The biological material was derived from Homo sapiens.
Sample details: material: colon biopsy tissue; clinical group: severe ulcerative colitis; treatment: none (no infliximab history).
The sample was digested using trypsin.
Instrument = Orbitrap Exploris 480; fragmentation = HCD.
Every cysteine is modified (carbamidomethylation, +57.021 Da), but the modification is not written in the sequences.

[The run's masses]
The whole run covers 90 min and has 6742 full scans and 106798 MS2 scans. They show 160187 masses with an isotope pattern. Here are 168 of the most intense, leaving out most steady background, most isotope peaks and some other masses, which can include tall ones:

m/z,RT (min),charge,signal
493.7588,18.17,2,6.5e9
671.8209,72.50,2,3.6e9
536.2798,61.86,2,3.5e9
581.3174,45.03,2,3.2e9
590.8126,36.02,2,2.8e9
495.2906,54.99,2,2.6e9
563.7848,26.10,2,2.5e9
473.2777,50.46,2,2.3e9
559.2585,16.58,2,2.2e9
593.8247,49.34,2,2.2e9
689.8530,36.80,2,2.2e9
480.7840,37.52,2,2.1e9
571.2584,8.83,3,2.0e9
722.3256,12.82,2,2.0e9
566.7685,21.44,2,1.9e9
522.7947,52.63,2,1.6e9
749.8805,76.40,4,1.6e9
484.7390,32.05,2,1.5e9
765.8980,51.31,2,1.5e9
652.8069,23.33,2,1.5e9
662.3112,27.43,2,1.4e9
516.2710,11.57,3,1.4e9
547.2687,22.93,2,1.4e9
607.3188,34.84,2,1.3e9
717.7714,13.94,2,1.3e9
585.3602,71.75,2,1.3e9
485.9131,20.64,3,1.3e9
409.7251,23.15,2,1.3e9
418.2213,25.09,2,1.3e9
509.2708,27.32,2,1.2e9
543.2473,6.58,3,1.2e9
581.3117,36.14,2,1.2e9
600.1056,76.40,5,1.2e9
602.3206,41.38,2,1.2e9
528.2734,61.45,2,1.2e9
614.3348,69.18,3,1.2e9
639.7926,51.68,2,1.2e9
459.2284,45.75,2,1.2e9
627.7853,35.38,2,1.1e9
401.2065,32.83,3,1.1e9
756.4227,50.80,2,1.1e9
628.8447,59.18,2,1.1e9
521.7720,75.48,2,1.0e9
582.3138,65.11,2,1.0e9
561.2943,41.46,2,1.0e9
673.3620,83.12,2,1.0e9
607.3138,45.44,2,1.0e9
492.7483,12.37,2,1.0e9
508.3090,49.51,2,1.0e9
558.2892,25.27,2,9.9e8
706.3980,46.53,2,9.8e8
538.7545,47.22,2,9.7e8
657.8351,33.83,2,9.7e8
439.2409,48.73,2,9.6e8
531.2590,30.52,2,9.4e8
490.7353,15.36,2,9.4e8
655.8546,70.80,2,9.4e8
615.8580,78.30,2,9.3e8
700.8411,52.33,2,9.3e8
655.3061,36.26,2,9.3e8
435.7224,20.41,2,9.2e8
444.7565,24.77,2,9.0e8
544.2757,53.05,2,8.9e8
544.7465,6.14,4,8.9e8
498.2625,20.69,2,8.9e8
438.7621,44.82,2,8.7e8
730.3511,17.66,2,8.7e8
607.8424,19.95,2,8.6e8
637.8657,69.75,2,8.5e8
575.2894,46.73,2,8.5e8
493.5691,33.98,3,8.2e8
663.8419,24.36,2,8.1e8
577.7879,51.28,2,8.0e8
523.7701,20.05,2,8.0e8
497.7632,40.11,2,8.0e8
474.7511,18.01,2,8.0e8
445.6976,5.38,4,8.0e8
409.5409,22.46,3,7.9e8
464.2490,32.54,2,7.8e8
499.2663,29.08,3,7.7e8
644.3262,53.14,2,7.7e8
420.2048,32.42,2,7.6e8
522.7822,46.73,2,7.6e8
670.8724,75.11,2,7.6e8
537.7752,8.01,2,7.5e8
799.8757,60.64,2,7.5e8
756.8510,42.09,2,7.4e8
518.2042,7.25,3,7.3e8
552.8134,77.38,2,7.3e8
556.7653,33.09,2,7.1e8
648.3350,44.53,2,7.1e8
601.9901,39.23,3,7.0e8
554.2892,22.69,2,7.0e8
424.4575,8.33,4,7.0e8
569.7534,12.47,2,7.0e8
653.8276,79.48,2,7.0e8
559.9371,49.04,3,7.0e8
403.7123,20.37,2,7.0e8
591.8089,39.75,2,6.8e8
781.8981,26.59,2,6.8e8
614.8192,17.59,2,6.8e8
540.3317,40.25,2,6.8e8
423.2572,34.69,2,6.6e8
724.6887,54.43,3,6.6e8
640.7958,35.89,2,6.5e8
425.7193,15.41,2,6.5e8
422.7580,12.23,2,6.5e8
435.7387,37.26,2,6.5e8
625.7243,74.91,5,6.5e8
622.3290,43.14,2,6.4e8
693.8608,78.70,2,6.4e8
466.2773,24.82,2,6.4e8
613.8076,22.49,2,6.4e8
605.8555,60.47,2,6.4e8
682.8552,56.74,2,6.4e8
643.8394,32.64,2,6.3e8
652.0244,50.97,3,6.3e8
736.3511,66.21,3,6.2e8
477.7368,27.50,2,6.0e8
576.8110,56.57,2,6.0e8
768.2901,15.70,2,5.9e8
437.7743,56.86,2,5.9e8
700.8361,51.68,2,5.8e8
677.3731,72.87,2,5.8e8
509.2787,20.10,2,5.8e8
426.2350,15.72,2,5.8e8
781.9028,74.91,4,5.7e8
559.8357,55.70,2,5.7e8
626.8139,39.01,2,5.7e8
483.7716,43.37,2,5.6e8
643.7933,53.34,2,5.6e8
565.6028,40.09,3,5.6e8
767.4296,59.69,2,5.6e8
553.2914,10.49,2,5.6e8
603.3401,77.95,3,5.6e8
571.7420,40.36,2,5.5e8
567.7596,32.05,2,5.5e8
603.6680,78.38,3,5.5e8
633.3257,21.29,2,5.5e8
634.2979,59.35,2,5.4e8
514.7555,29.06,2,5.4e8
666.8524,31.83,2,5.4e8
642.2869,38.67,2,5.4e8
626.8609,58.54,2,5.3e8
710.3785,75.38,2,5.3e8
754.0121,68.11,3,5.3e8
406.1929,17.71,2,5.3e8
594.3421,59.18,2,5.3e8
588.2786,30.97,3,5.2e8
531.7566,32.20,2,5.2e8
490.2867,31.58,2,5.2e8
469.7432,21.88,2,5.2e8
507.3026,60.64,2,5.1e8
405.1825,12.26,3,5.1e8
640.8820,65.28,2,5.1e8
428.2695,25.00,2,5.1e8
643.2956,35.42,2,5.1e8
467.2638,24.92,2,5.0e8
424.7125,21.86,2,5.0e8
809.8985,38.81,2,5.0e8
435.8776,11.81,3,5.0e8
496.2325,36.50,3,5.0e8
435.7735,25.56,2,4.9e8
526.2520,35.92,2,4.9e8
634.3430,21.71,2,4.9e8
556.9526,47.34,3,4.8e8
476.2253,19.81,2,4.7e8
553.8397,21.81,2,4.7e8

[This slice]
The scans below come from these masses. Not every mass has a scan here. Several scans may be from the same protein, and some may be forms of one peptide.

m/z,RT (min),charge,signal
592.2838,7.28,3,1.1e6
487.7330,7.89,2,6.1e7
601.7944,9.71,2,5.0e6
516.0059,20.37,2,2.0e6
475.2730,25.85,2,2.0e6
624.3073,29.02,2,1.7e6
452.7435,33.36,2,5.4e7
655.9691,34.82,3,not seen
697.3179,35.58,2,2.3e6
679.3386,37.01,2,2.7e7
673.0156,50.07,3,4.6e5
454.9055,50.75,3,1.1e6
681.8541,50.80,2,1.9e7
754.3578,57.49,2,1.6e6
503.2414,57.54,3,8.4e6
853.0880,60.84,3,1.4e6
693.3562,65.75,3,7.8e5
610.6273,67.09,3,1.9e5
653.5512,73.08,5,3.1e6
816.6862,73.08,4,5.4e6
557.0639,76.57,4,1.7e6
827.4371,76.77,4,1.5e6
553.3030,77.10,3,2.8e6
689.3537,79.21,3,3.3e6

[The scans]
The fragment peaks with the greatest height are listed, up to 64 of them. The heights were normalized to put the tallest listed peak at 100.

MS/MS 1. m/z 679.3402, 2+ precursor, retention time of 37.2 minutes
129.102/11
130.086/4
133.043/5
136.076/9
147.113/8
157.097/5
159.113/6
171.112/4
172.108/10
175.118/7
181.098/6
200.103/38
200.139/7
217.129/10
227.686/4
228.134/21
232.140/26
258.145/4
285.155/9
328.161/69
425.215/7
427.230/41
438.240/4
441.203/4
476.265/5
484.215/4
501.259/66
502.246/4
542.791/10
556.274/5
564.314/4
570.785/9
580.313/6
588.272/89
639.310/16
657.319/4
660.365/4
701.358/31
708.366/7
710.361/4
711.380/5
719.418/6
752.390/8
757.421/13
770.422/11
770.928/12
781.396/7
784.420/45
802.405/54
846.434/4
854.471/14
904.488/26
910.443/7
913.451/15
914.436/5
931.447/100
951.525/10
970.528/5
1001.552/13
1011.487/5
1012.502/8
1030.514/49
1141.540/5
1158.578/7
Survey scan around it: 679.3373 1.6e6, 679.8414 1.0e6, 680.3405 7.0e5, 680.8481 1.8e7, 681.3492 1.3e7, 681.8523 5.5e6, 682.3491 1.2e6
Leading candidate: [Carbamyl]-GVQVETISPGDGR (fairly high)
From: Peptidyl-prolyl cis-trans isomerase FKBP1A (FKBP1A, P62942)
Labelled peaks:
  172.108 a2+
  175.118 y1+
  200.103 b2+
  200.139 int. VQ-CO
  228.134 int. VQ
  232.140 y2+
  328.161 b3+
  427.230 b4+
  484.215 y5-NH3+
  556.274 b5+
  570.785 y11-H2O++
  588.272 y6+
  639.310 b6-H2O+
  657.319 b6+
  701.358 y7+
  752.390 b7-H2O+
  802.405 y8+
  931.447 y9+
  1012.502 y10-H2O+
  1030.514 y10+
  1141.540 y11-NH3+
  1158.578 y11+

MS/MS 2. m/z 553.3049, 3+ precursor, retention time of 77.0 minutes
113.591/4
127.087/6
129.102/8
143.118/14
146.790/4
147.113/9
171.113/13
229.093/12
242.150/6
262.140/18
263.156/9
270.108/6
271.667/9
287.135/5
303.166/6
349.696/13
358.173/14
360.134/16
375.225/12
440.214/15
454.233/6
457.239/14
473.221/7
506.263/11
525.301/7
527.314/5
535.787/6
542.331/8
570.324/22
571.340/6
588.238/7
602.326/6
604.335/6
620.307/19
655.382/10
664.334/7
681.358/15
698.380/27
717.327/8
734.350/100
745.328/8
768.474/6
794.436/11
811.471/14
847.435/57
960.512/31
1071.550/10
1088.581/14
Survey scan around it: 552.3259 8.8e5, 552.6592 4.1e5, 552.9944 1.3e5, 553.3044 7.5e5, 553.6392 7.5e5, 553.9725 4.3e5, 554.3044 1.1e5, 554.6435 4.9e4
Leading candidate: VADK[Carbamyl]IQLINNMLDK (fairly high)
From: Phosphoglycerate kinase 1 (PGK1, P00558)
Labelled peaks:
  129.102 y1-H2O+
  143.118 a2+
  147.113 y1+
  171.113 b2+
  229.093 int. NN
  242.150 int. IQ
  262.140 y2+
  287.135 int. DK[Carbamyl]
  349.696 b6++
  358.173 int. ADK[Carbamyl]
  360.134 int. NNM
  375.225 y3+
  440.214 b4-NH3+
  457.239 b4+
  473.221 int. INNM
  506.263 y4+
  535.787 y9-H2O++
  542.331 a5+
  570.324 b5+
  620.307 y5+
  681.358 b6-NH3+
  698.380 b6+
  717.327 y6-NH3+
  734.350 y6+
  794.436 b7-NH3+
  811.471 b7+
  847.435 y7+
  960.512 y8+
  1071.550 y9-NH3+
  1088.581 y9+

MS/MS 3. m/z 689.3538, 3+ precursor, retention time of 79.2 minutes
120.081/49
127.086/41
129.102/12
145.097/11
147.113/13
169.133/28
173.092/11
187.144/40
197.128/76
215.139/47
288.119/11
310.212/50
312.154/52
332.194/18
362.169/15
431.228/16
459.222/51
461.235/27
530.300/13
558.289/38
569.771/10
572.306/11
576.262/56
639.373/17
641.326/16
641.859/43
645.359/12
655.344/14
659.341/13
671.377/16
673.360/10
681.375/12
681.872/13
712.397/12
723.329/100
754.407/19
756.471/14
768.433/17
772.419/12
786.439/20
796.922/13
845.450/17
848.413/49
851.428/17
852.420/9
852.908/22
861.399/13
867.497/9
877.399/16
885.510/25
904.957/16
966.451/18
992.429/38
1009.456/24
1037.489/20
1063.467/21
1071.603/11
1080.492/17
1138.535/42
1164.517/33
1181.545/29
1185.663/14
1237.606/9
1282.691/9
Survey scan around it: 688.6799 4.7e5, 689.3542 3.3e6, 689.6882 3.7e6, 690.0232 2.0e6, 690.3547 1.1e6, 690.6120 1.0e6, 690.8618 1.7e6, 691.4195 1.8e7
Leading candidate: ITLPVDFVTADK[Carbamyl]FDENAK (fairly high)
From: Phosphoglycerate kinase 1 (PGK1, P00558)
Labelled peaks:
  120.081 imm. F
  129.102 y1-H2O+
  145.097 int. TA-CO
  147.113 y1+
  173.092 int. TA
  187.144 a2+
  197.128 b2-H2O+
  215.139 b2+
  288.119 int. TAD
  310.212 b3-H2O+
  312.154 int. PVD
  332.194 y3+
  362.169 y6++
  459.222 int. PVDF
  461.235 y4+
  558.289 int. PVDFV
  576.262 y5+
  639.373 b6+
  659.341 int. PVDFVT
  723.329 y6+
  768.433 b7-H2O+
  786.439 b7+
  861.399 y15-NH3++
  867.497 b8-H2O+
  877.399 y7-NH3+
  885.510 b8+
  992.429 y8-NH3+
  1009.456 y8+
  1063.467 y9-NH3+
  1080.492 y9+
  1164.517 y10-NH3+
  1181.545 y10+

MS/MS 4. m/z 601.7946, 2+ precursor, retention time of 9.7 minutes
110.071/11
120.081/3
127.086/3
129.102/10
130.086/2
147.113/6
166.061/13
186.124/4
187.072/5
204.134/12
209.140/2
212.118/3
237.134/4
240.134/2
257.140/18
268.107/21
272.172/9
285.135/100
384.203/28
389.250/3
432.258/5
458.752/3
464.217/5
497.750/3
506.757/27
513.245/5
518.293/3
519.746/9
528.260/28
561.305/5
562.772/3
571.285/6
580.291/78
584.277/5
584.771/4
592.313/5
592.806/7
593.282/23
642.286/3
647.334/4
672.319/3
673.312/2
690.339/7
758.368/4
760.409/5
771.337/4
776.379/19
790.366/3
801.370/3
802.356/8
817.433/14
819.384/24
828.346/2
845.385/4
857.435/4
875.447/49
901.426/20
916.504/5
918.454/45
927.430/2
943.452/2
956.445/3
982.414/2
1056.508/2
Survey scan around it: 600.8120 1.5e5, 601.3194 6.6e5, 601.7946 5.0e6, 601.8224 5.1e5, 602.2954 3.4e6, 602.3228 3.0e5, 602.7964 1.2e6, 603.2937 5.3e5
Leading candidate: FHVEEEGK[Carbamyl]GK (fairly high)
From: Phosphoglycerate kinase 1 (PGK1, P00558)
Labelled peaks:
  110.071 imm. H
  120.081 imm. F
  129.102 y1-H2O+
  130.086 y1-NH3+
  147.113 y1+
  186.124 y2-H2O+
  187.072 int. EG
  204.134 y2+
  209.140 int. HV-CO
  237.134 int. HV
  257.140 a2+
  285.135 b2+
  384.203 b3+
  432.258 y4+
  513.245 b4+
  528.260 y9++
  561.305 y5+
  593.282 p-NH3++
  642.286 b5+
  673.312 y6-NH3+
  690.339 y6+
  771.337 b6+
  801.370 y7-H2O+
  802.356 y7-NH3+
  819.384 y7+
  828.346 b7+
  901.426 y8-NH3+
  918.454 y8+
  982.414 b8-NH3+

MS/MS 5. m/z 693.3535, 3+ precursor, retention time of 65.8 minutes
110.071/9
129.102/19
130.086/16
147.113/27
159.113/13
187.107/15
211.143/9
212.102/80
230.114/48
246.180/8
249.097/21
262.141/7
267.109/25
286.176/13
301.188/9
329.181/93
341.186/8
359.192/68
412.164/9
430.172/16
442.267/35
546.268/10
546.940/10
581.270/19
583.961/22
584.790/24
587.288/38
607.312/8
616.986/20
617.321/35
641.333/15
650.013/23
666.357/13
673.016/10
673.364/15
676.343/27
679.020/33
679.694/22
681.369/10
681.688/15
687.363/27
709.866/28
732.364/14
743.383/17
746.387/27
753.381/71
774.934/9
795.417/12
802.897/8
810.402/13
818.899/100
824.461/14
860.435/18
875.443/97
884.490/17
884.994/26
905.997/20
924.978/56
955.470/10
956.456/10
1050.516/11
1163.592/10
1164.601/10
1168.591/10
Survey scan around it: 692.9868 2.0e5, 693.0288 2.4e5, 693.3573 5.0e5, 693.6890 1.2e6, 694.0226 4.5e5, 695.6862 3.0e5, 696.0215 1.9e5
Leading candidate: [Carbamyl]-SVVLMSHLGRPDGVPMPDK (fairly high)
From: Phosphoglycerate kinase 1 (PGK1, P00558)
Labelled peaks:
  110.071 imm. H
  129.102 y1-H2O+
  130.086 y1-NH3+
  147.113 y1+
  212.102 b2-H2O+
  230.114 b2+
  262.141 y2+
  301.188 a3+
  329.181 b3+
  341.186 y3-H2O+
  359.192 y3+
  442.267 b4+
  583.961 y16+++
  584.790 y11++
  587.288 y5+
  616.986 y17+++
  617.321 y17+++ isotope
  641.333 y12++
  650.013 y18+++
  687.363 p-H2O+++
  709.866 y13++
  743.383 y7+
  746.387 b14++
  753.381 y14++
  810.402 y15-NH3++
  818.899 y15++
  860.435 b16++
  875.443 y16++
  924.978 y17++
  955.470 y9+
  1168.591 y11+

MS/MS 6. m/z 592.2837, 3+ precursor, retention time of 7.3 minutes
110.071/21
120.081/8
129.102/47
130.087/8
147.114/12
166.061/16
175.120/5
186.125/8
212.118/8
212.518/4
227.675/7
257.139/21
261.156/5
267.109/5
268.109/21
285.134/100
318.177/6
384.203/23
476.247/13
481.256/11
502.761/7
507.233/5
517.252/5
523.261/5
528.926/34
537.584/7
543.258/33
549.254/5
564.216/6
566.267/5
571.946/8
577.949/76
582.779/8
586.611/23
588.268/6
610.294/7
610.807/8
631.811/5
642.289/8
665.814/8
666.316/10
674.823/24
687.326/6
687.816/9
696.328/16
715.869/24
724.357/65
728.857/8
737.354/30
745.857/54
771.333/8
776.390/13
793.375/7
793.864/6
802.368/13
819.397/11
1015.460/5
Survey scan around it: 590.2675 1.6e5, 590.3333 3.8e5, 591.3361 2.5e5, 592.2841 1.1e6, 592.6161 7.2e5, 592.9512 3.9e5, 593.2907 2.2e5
Relative to scan 4, the neutral mass is about 572.25 Da heavier. Recurring here: that scan's b2+, b3+, b5+, b6+ and y1+.
Leading candidate: FHVEEEGKGK[Carbamyl]DASGNK (low); or FHVEEEGK[Carbamyl]GKDASGNK (very low)
Positional isomers that this scan does not fully resolve.
From: Phosphoglycerate kinase 1 (PGK1, P00558)
Labelled peaks (top candidate):
  110.071 imm. H
  120.081 imm. F
  129.102 y1-H2O+
  130.087 y1-NH3+
  147.114 y1+
  186.125 int. GK
  257.139 a2+
  261.156 y2+
  285.134 b2+
  318.177 y3+
  384.203 b3+
  476.247 y5+
  502.761 y10++
  507.233 b9++
  543.258 y15+++
  586.611 p-NH3+++
  631.811 y12++
  642.289 b5+
  687.326 y13-H2O++
  687.816 y13-NH3++
  696.328 y13++
  737.354 y14-NH3++
  745.857 y14++
  771.333 b6+
  802.368 y8-NH3+
  819.397 y8+

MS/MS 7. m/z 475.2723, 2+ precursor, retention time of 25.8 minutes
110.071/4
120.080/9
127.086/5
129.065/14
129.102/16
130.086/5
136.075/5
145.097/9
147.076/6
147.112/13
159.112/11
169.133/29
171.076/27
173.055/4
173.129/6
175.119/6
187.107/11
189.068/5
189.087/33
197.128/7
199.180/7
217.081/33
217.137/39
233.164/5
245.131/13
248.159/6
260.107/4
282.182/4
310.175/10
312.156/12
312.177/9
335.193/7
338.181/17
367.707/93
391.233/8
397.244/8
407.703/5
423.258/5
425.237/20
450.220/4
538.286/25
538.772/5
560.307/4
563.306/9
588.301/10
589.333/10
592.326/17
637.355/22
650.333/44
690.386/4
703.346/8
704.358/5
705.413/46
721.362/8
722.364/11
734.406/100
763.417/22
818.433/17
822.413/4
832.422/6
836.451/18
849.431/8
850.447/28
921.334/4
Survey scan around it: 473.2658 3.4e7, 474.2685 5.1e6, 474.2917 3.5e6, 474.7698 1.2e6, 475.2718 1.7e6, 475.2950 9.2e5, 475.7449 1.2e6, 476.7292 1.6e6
Leading candidate: IMLSGTVTK (high)
From: Protein CREG1 (CREG1, O75629)
Labelled peaks:
  129.102 y1-H2O+
  130.086 y1-NH3+
  147.112 y1+
  217.137 a2+
  245.131 b2+
  248.159 y2+
  592.326 y6+
  705.413 y7+
  818.433 y8-H2O+
  836.451 y8+

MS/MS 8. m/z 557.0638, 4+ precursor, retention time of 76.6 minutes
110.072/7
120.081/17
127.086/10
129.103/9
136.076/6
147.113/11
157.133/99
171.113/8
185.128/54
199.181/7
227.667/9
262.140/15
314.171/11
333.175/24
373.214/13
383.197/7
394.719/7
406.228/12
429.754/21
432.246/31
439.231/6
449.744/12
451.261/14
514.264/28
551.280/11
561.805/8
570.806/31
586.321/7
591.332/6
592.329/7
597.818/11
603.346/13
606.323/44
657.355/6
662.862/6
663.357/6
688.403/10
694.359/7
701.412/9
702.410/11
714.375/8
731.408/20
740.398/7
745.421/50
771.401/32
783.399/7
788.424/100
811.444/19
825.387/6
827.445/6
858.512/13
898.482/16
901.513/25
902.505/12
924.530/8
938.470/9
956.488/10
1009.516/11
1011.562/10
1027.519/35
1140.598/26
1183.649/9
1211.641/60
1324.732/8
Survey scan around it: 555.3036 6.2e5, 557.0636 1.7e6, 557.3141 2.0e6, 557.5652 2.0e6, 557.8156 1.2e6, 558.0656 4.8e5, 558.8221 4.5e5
Leading candidate: ALESPERPFLAILGGAK[Carbamyl]VADK (fairly high)
From: Phosphoglycerate kinase 1 (PGK1, P00558)
Labelled peaks:
  120.081 imm. F
  129.103 y1-H2O+
  147.113 y1+
  157.133 a2+
  171.113 int. LG
  185.128 b2+
  262.140 y2+
  314.171 b3+
  333.175 y3+
  383.197 b4-H2O+
  394.719 y8++
  432.246 y4+
  451.261 y9++
  514.264 b9++
  561.805 b10-H2O++
  570.806 b10++
  586.321 y5-NH3+
  597.818 b11-NH3++
  603.346 y5+
  606.323 b11++
  657.355 y6-NH3+
  662.862 b12++
  714.375 y7-NH3+
  731.408 y7+
  771.401 y8-NH3+
  783.399 b7+
  788.424 y8+
  901.513 y9+
  1009.516 b9-H2O+
  1027.519 b9+
  1140.598 b10+
  1183.649 a11+
  1211.641 b11+
  1324.732 b12+

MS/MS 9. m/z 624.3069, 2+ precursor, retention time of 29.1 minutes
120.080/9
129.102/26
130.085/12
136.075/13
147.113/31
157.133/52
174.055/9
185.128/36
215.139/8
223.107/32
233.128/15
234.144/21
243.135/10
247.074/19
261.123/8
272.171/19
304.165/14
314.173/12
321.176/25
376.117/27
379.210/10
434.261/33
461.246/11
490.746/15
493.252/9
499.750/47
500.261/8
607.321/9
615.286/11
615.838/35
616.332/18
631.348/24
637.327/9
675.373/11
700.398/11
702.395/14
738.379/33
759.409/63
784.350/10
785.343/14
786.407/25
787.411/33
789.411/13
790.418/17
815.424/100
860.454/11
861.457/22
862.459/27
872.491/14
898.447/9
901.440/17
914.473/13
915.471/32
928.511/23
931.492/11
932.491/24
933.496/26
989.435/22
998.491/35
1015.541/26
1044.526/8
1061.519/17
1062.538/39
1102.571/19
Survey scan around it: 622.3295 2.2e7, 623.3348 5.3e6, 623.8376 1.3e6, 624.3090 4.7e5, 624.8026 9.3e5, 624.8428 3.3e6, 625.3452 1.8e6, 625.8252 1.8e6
Leading candidate: MDELGAGIAQSR (fairly high)
From: E3 ubiquitin-protein ligase TRIM47 (TRIM47, Q96LD4)
Labelled peaks:
  247.074 b2+
  376.117 b3+
  461.246 y4+
  631.348 y6+
  702.395 y7+
  759.409 y8+
  872.491 y9+
Likely interfering peptide: RTELSIDISSK (2+), giving y1+ 147.113, y2+ 234.144, y3+ 321.176, y4+ 434.261, b6+ 700.398, b7+ 815.424, b8+ 928.511, b9+ 1015.541, b10+ 1102.571

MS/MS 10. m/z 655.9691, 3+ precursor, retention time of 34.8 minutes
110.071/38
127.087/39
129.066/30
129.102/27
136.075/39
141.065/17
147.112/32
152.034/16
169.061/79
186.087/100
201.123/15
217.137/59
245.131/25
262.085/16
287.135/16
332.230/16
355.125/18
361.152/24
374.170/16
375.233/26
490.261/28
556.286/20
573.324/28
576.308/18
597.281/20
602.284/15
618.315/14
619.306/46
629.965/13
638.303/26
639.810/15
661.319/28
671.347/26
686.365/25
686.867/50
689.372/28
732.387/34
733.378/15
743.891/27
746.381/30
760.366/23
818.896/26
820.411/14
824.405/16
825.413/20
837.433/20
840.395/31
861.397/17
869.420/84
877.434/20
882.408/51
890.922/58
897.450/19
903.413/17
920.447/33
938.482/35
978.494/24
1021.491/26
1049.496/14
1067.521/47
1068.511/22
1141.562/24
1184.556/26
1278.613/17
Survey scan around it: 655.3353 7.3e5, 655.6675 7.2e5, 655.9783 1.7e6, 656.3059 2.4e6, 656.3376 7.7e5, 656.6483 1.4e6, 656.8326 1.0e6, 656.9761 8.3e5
Leading candidate: GQTCVVHYTGMLEDGK[Carbamyl]K (fairly high)
From: Peptidyl-prolyl cis-trans isomerase FKBP1A (FKBP1A, P62942)
Labelled peaks:
  110.071 imm. H
  129.102 y1-H2O+
  136.075 imm. Y
  147.112 y1+
  169.061 b2-NH3+
  186.087 b2+
  287.135 b3+
  361.152 int. TCV
  375.233 y3+
  490.261 y4+
  602.284 y5-NH3+
  619.306 y5+
  661.319 y11++
  732.387 y6+
  840.395 y14++
  882.408 y15-NH3++
  890.922 y15++
  903.413 y8-NH3+
  920.447 y8+
  1021.491 y9+
  1184.556 y10+

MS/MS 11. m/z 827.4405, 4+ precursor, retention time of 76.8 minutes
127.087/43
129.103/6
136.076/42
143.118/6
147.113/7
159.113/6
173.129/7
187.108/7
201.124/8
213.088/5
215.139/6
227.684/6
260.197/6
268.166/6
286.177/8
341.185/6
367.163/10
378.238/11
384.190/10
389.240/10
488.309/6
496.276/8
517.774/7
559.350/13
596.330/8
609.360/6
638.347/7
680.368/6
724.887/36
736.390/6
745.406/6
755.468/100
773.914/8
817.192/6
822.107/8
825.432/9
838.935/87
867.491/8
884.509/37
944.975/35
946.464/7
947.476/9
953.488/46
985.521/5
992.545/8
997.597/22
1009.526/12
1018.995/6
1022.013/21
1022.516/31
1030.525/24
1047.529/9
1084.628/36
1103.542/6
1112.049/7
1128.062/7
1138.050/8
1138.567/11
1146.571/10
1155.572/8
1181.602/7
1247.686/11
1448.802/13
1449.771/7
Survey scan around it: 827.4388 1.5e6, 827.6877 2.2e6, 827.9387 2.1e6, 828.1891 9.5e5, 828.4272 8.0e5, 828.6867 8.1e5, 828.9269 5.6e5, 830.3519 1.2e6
Leading candidate: SVVLMSHLGRPDGVPMPDK[Carbamyl]YSLEPVAVELK (fairly high)
From: Phosphoglycerate kinase 1 (PGK1, P00558)
Labelled peaks:
  129.103 y1-H2O+
  136.076 imm. Y
  147.113 y1+
  159.113 a2+
  173.129 int. SL-CO
  187.108 b2+
  201.124 int. SL
  213.088 int. PD
  260.197 y2+
  268.166 b3-H2O+
  286.177 b3+
  378.238 y7++
  384.190 int. PDK[Carbamyl]
  389.240 y3+
  488.309 y4+
  496.276 int. PVAVE
  559.350 y5+
  609.360 int. PVAVEL
  724.887 b14++
  736.390 b7-H2O+
  755.468 y7+
  838.935 b16++
  884.509 y8+
  944.975 b18++
  997.597 y9+
  1022.013 b19-NH3++
  1022.516 b19-NH3++ isotope
  1030.525 b19++
  1084.628 y10+
  1103.542 b20-NH3++
  1112.049 b20++
  1146.571 b21-H2O++
  1155.572 b21++
  1247.686 y11+

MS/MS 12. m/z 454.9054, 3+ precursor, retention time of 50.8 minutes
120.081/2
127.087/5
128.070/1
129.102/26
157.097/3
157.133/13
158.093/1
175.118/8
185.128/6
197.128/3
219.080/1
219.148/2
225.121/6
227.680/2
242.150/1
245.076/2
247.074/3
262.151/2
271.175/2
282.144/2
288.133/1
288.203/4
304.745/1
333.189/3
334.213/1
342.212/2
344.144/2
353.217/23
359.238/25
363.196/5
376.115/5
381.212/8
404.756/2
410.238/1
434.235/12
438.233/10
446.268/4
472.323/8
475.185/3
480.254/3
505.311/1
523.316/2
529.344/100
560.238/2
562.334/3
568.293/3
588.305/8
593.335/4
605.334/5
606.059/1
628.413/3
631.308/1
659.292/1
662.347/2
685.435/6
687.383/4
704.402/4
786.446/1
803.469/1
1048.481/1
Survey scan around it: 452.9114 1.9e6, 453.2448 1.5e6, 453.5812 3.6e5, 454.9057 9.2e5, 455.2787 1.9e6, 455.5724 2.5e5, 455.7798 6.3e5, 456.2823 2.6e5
Leading candidate: ALMDEVVK[Carbamyl]ATSR (fairly high)
From: Phosphoglycerate kinase 1 (PGK1, P00558)
Labelled peaks:
  157.133 a2+
  158.093 y1-NH3+
  175.118 y1+
  185.128 b2+
  262.151 y2+
  342.212 int. VK[Carbamyl]A
  344.144 int. DEV
  363.196 y3+
  376.115 int. MDE
  434.235 y4+
  475.185 int. MDEV
  560.238 b5+
  588.305 y5-NH3+
  605.334 y5+
  704.402 y6+
  786.446 y7-NH3+
  803.469 y7+

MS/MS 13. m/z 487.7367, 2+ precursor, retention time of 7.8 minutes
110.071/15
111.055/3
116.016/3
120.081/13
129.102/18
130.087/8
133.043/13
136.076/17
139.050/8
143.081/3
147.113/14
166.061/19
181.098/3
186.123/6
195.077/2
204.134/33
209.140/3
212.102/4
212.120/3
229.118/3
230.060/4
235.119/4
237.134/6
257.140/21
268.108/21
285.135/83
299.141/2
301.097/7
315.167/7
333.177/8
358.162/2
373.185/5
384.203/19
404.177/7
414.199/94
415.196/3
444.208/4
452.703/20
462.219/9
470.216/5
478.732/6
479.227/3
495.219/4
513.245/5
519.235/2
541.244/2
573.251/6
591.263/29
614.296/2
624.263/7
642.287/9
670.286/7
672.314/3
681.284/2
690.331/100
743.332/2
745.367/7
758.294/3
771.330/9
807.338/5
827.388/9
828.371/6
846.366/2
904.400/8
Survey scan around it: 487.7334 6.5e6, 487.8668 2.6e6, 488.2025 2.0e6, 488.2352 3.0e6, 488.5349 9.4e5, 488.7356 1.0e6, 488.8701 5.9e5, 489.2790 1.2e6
Against scan 4, this peptide measures about 228.12 Da lighter. Recurring here: that scan's b2+, b3+, b4+, b5+, b6+, y1+ and y2+. Moved by the same mass, divided by the ion's charge: that scan's y6+ to 462.219 (y4+ here), y7+ to 591.263 (y5+ here), y8+ to 690.331 (y6+ here), y9++ to 414.199 (y7++ here).
Leading candidate: FHVEEEGK (fairly high)
From: Phosphoglycerate kinase 1 (PGK1, P00558) (or a close relative)
Labelled peaks:
  110.071 imm. H
  120.081 imm. F
  129.102 y1-H2O+
  130.087 y1-NH3+
  147.113 y1+
  186.123 y2-H2O+
  204.134 y2+
  209.140 int. HV-CO
  229.118 int. VE
  237.134 int. HV
  257.140 a2+
  285.135 b2+
  315.167 y3-H2O+
  333.177 y3+
  358.162 int. VEE
  384.203 b3+
  414.199 y7++
  444.208 y4-H2O+
  462.219 y4+
  478.732 p-H2O++
  495.219 int. HVEE
  513.245 b4+
  573.251 y5-H2O+
  591.263 y5+
  614.296 a5+
  642.287 b5+
  672.314 y6-H2O+
  690.331 y6+
  743.332 a6+
  771.330 b6+
  827.388 y7+

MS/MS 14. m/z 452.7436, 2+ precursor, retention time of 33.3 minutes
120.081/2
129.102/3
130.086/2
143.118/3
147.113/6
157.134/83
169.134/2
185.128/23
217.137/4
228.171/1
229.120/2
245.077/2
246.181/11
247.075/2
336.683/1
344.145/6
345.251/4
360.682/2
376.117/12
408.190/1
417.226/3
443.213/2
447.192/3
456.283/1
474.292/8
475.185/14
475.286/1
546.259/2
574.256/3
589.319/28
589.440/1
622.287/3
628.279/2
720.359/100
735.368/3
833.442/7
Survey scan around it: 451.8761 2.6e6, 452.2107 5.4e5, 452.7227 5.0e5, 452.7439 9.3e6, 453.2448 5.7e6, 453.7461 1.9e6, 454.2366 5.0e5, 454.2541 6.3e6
Relative to scan 12, this peptide measures about 458.22 Da lighter. The peaks in common include scan 12's b2+. Shifted by that mass: scan 12's y5+ to 147.113 (y1+ here), y6+ to 246.181 (y2+ here), y7+ to 345.251 (y3+ here).
Leading candidate: ALMDEVVK (high)
From: Phosphoglycerate kinase 1 (PGK1, P00558)
Labelled peaks:
  129.102 y1-H2O+
  130.086 y1-NH3+
  147.113 y1+
  157.134 a2+
  185.128 b2+
  228.171 y2-H2O+
  229.120 int. EV
  245.077 int. DE
  246.181 y2+
  247.075 int. MD
  344.145 int. DEV
  345.251 y3+
  360.682 y6++
  376.117 int. MDE
  417.226 y7++
  443.213 int. DEVV
  456.283 y4-H2O+
  474.292 y4+
  475.185 int. MDEV
  589.319 y5+
  720.359 y6+
  833.442 y7+

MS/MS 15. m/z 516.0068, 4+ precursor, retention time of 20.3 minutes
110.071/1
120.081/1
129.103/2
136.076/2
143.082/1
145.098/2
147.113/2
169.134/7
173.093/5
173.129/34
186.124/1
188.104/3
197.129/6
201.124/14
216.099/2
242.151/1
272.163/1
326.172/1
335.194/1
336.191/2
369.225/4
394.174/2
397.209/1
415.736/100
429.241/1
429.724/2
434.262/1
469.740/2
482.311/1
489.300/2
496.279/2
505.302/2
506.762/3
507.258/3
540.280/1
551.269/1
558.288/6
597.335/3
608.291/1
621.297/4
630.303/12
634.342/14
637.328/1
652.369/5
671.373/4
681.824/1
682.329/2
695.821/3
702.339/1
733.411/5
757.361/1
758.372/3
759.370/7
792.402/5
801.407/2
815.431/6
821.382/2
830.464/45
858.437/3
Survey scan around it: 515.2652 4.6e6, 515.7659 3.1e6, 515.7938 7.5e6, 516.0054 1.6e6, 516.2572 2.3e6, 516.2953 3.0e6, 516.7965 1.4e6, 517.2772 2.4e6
Leading candidate: RGQTCVVHYTGMLED[Dehydrated]GKK (very low); or RGQTCVVHYTGMLE[Dehydrated]DGKK (very low)
Positional isomers that this scan does not fully resolve.
From: Peptidyl-prolyl cis-trans isomerase FKBP1A (FKBP1A, P62942), if the peptide is right
Labelled peaks (top candidate):
  110.071 imm. H
  129.103 y1-H2O+
  136.076 imm. Y
  147.113 y1+
  336.191 y6++
  469.740 b8++
  540.280 y5-H2O+
  551.269 b9++
  558.288 y5+
  621.297 b11-H2O++
  630.303 b11++
  671.373 y6+
  695.821 b12++
  702.339 b6+
  801.407 b7+

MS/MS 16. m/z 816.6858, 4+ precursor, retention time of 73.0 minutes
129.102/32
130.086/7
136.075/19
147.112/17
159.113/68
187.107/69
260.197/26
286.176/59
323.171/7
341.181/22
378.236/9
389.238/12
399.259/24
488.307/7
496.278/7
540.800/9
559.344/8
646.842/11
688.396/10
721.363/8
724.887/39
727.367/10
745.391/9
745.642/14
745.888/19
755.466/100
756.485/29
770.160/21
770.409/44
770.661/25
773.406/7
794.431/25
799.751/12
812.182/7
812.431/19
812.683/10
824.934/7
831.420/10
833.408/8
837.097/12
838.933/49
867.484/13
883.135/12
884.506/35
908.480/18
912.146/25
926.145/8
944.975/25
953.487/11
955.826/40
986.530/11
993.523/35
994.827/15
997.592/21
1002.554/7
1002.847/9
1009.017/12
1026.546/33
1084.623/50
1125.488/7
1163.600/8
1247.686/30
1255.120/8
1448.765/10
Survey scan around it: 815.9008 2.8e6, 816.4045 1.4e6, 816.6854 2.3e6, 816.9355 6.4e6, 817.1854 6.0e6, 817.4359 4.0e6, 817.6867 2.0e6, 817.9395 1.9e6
Relative to scan 11, the neutral mass is about 43.02 Da lighter. The peaks in common include scan 11's y4+, y5+, y7+, y7++, y8+, y9+, y10+ and y11+. Moved by the same mass, divided by the ion's charge: that scan's b19++ to 1009.017.
Leading candidate: SVVLMSHLGRPDGVPMPDKYSLEPVAVELK (high)
From: Phosphoglycerate kinase 1 (PGK1, P00558)
Labelled peaks:
  129.102 y1-H2O+
  130.086 y1-NH3+
  136.075 imm. Y
  147.112 y1+
  159.113 a2+
  187.107 b2+
  260.197 y2+
  286.176 b3+
  341.181 int. PDK
  378.236 y7++
  389.238 y3+
  399.259 b4+
  488.307 y4+
  496.278 int. PVAVE
  540.800 b10++
  559.344 y5+
  646.842 b12++
  688.396 y12++
  724.887 b14++
  727.367 b20+++
  745.391 y27++++
  745.642 y27++++ isotope
  745.888 y27++++ 2nd isotope
  755.466 y7+
  770.160 y28++++
  770.409 y28++++ isotope
  770.661 y28++++ 2nd isotope
  773.406 b15++
  794.431 y14++
  799.751 y22+++
  812.182 p-H2O++++
  812.431 p-NH3++++
  812.683 p-NH3++++ isotope
  837.097 b23+++
  838.933 b16++
  867.484 b8+
  883.135 y24+++
  884.506 y8+
  908.480 y16++
  912.146 y25+++
  926.145 b26+++
  944.975 b18++
  955.826 y26+++
  986.530 y18++
  993.523 y27+++
  997.592 y9+
  1009.017 b19++
  1026.546 y28+++
  1084.623 y10+
  1247.686 y11+
  1255.120 b23++
  1448.765 b14+

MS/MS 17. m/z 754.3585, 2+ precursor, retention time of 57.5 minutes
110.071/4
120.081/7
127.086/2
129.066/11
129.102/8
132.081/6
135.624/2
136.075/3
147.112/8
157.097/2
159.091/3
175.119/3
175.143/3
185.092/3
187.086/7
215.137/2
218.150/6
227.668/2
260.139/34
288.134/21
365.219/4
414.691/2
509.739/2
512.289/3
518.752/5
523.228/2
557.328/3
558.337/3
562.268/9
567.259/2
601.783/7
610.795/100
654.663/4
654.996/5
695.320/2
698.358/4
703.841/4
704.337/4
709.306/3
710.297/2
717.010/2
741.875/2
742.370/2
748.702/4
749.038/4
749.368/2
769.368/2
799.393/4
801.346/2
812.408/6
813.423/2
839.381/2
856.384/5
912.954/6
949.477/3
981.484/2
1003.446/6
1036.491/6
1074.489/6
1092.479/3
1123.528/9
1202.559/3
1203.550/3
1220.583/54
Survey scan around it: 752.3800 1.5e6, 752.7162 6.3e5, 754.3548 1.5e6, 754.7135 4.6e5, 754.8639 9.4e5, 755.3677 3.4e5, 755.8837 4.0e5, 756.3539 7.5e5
Leading candidate: TWPSSHNWFFAK (high)
From: Protein CREG1 (CREG1, O75629)
Labelled peaks:
  110.071 imm. H
  120.081 imm. F
  129.102 y1-H2O+
  147.112 y1+
  157.097 int. PS-CO
  159.091 imm. W
  185.092 int. PS
  218.150 y2+
  260.139 a2+
  288.134 b2+
  365.219 y3+
  509.739 y8-H2O++
  512.289 y4+
  518.752 y8++
  523.228 int. PSSHN
  562.268 y9++
  601.783 y10-H2O++
  610.795 y10++
  695.320 y11-NH3++
  698.358 y5+
  703.841 y11++
  704.337 y11++ isotope
  709.306 int. PSSHNW
  812.408 y6+
  949.477 y7+
  1036.491 y8+
  1123.528 y9+
  1202.559 y10-H2O+
  1203.550 y10-NH3+
  1220.583 y10+

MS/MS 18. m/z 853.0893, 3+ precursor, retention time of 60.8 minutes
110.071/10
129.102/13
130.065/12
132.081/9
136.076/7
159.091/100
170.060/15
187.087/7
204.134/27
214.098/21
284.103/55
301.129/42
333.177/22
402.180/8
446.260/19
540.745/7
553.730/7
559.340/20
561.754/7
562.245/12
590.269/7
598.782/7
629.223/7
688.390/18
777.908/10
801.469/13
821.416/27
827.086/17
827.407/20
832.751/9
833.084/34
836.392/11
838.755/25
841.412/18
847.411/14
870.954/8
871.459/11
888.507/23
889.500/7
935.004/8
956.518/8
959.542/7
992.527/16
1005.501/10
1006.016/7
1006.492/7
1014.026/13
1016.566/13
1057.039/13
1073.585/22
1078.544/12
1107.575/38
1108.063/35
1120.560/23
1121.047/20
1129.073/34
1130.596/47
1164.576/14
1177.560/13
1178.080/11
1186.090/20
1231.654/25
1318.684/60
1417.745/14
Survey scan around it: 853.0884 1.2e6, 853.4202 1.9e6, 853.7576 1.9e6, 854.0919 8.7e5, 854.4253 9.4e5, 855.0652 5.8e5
Leading candidate: WNTEDK[Carbamyl]VSHVSTGGGASLELLEGK (fairly high)
From: Phosphoglycerate kinase 1 (PGK1, P00558) (or a close relative)
Labelled peaks:
  110.071 imm. H
  129.102 y1-H2O+
  159.091 imm. W
  204.134 y2+
  284.103 b2-NH3+
  301.129 b2+
  333.177 y3+
  402.180 b3+
  446.260 y4+
  559.340 y5+
  561.754 b9-H2O++
  562.245 b9-NH3++
  629.223 b5-NH3+
  688.390 y6+
  777.908 y16++
  801.469 y7+
  821.416 y17++
  847.411 p-NH3+++
  870.954 y18++
  871.459 y18++ isotope
  888.507 y8+
  956.518 y19++
  959.542 y9+
  1005.501 y20-NH3++
  1014.026 y20++
  1016.566 y10+
  1073.585 y11+
  1078.544 y21++
  1120.560 y22-NH3++
  1129.073 y22++
  1130.596 y12+
  1177.560 b22++
  1186.090 y23++
  1231.654 y13+
  1318.684 y14+
  1417.745 y15+

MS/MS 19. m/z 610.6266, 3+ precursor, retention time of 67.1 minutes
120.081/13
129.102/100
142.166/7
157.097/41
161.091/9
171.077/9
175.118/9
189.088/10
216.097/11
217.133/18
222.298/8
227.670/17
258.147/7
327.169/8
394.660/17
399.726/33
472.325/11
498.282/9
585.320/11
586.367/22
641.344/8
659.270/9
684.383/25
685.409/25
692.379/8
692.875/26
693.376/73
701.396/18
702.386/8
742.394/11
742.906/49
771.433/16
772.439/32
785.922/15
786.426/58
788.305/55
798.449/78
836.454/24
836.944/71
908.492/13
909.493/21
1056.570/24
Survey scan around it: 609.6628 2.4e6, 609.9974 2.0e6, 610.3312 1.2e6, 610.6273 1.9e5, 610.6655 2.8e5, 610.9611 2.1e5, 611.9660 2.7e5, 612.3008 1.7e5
Leading candidate: CPLCQEPFPDGLQLR (fairly high)
From: E3 ubiquitin-protein ligase TRIM47 (TRIM47, Q96LD4)
Labelled peaks:
  120.081 imm. F
  175.118 y1+
  399.726 y7++
  586.367 y5+
  641.344 y11-H2O++
  659.270 b5+
  701.396 y6+
  788.305 b6+
  798.449 y7+

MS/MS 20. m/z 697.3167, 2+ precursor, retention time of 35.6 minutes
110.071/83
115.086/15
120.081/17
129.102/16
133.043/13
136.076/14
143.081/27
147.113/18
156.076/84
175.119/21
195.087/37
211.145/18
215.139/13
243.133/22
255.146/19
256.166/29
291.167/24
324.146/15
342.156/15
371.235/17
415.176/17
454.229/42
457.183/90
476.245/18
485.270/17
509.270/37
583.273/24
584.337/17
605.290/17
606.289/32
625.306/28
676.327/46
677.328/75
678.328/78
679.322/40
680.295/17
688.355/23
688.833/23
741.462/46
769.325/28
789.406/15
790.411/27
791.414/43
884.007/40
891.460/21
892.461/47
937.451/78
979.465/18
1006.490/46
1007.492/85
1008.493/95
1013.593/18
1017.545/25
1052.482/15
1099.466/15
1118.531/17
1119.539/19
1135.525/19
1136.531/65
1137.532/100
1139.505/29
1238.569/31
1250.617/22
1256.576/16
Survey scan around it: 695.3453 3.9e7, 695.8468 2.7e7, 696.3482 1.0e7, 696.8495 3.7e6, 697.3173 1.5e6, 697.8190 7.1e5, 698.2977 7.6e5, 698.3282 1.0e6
Leading candidate: HGFDPQSPLCVH (high)
From: Protein CREG1 (CREG1, O75629)
Labelled peaks:
  110.071 imm. H
  120.081 imm. F
  133.043 imm. C(cam)
  156.076 y1+
  195.087 b2+
  255.146 y2+
  324.146 b3-H2O+
  342.156 b3+
  415.176 y3+
  457.183 b4+
  625.306 y5+
  769.325 b7+
  937.451 y8+
  979.465 b9+
  1052.482 y9+
  1139.505 b10+
  1238.569 b11+
  1256.576 y11+

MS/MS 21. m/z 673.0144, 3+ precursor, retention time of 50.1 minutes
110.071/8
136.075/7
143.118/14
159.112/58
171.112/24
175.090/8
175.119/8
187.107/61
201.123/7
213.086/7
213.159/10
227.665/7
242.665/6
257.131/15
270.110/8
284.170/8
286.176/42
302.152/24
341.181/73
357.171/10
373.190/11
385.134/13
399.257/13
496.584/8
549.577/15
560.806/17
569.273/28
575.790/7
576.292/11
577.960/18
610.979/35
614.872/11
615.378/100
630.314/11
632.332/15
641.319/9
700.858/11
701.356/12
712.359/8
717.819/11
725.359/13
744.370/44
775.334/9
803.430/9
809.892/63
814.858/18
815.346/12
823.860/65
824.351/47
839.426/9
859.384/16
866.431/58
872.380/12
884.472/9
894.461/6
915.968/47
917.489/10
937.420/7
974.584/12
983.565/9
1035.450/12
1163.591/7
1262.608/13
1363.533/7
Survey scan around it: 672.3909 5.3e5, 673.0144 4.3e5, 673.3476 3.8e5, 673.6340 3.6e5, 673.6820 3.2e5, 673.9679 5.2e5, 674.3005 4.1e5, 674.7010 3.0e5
Against scan 16, this peptide measures about 1246.69 Da lighter. Shared peaks include scan 16's b2+, b3+ and b4+. Moved by the same mass, divided by the ion's charge: that scan's y27+++ to 577.960 (y16+++ here), y28+++ to 610.979 (y17+++ here).
Leading candidate: SVVLMSHLGRPDGVPMPD[Dehydrated]K (fairly high)
From: Phosphoglycerate kinase 1 (PGK1, P00558)
Labelled peaks:
  110.071 imm. H
  143.118 int. LG-CO
  159.112 a2+
  171.112 int. LG
  187.107 b2+
  213.086 int. PD
  213.159 int. VL
  270.110 int. PDG
  286.176 b3+
  341.181 y3+
  399.257 b4+
  569.273 y5+
  575.790 y11++
  577.960 y16+++
  610.979 y17+++
  632.332 y12++
  700.858 y13++
  701.356 y13++ isotope
  725.359 y7+
  744.370 y14++
  809.892 y15++
  866.431 y16++
  915.968 y17++

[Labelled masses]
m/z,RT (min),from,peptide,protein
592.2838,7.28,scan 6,FHVEEEGKGK[Carbamyl]DASGNK (site uncertain),PGK1
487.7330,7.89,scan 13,FHVEEEGK,PGK1 (or a close relative)
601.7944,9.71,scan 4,FHVEEEGK[Carbamyl]GK,PGK1
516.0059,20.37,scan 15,RGQTCVVHYTGMLED[Dehydrated]GKK (only a guess),"FKBP1A, if the peptide is right"
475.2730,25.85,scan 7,IMLSGTVTK,CREG1
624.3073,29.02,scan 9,MDELGAGIAQSR,TRIM47
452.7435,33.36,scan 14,ALMDEVVK,PGK1
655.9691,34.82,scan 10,GQTCVVHYTGMLEDGK[Carbamyl]K,FKBP1A
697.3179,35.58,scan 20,HGFDPQSPLCVH,CREG1
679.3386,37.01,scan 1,[Carbamyl]-GVQVETISPGDGR,FKBP1A
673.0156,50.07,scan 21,SVVLMSHLGRPDGVPMPD[Dehydrated]K,PGK1
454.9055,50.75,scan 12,ALMDEVVK[Carbamyl]ATSR,PGK1
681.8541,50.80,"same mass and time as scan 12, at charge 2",ALMDEVVK[Carbamyl]ATSR,PGK1
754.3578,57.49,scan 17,TWPSSHNWFFAK,CREG1
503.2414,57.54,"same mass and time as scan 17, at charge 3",TWPSSHNWFFAK,CREG1
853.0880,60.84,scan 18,WNTEDK[Carbamyl]VSHVSTGGGASLELLEGK,PGK1 (or a close relative)
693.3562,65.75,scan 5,[Carbamyl]-SVVLMSHLGRPDGVPMPDK,PGK1
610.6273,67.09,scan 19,CPLCQEPFPDGLQLR,TRIM47
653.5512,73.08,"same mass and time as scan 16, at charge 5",SVVLMSHLGRPDGVPMPDKYSLEPVAVELK,PGK1
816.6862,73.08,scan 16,SVVLMSHLGRPDGVPMPDKYSLEPVAVELK,PGK1
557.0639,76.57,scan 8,ALESPERPFLAILGGAK[Carbamyl]VADK,PGK1
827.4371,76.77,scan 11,SVVLMSHLGRPDGVPMPDK[Carbamyl]YSLEPVAVELK,PGK1
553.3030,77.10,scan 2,VADK[Carbamyl]IQLINNMLDK,PGK1
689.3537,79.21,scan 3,ITLPVDFVTADK[Carbamyl]FDENAK,PGK1

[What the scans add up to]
- Scans 1 and 10: 2 peptides of Peptidyl-prolyl cis-trans isomerase FKBP1A (FKBP1A, P62942). These scans cover residues 2-14 and 20-36 of its 108 residues. Scan 15 may belong here too.
- Scans 2, 3, 4, 5, 6, 8, 11, 12, 13, 14, 16, 18 and 21: 11 peptides of Phosphoglycerate kinase 1 (PGK1, P00558). These scans cover residues 57-86, 124-139, 200-230, 280-297, 354-365 and 383-406 of its 417 residues. 2 of the peptides could also come from a close relative.
- Scans 7, 17 and 20: 3 peptides of Protein CREG1 (CREG1, O75629). These scans cover residues 138-158 and 180-191 of its 220 residues.
- Scans 9 and 19: 2 peptides of E3 ubiquitin-protein ligase TRIM47 (TRIM47, Q96LD4). These scans cover residues 54-68 and 239-250 of its 638 residues.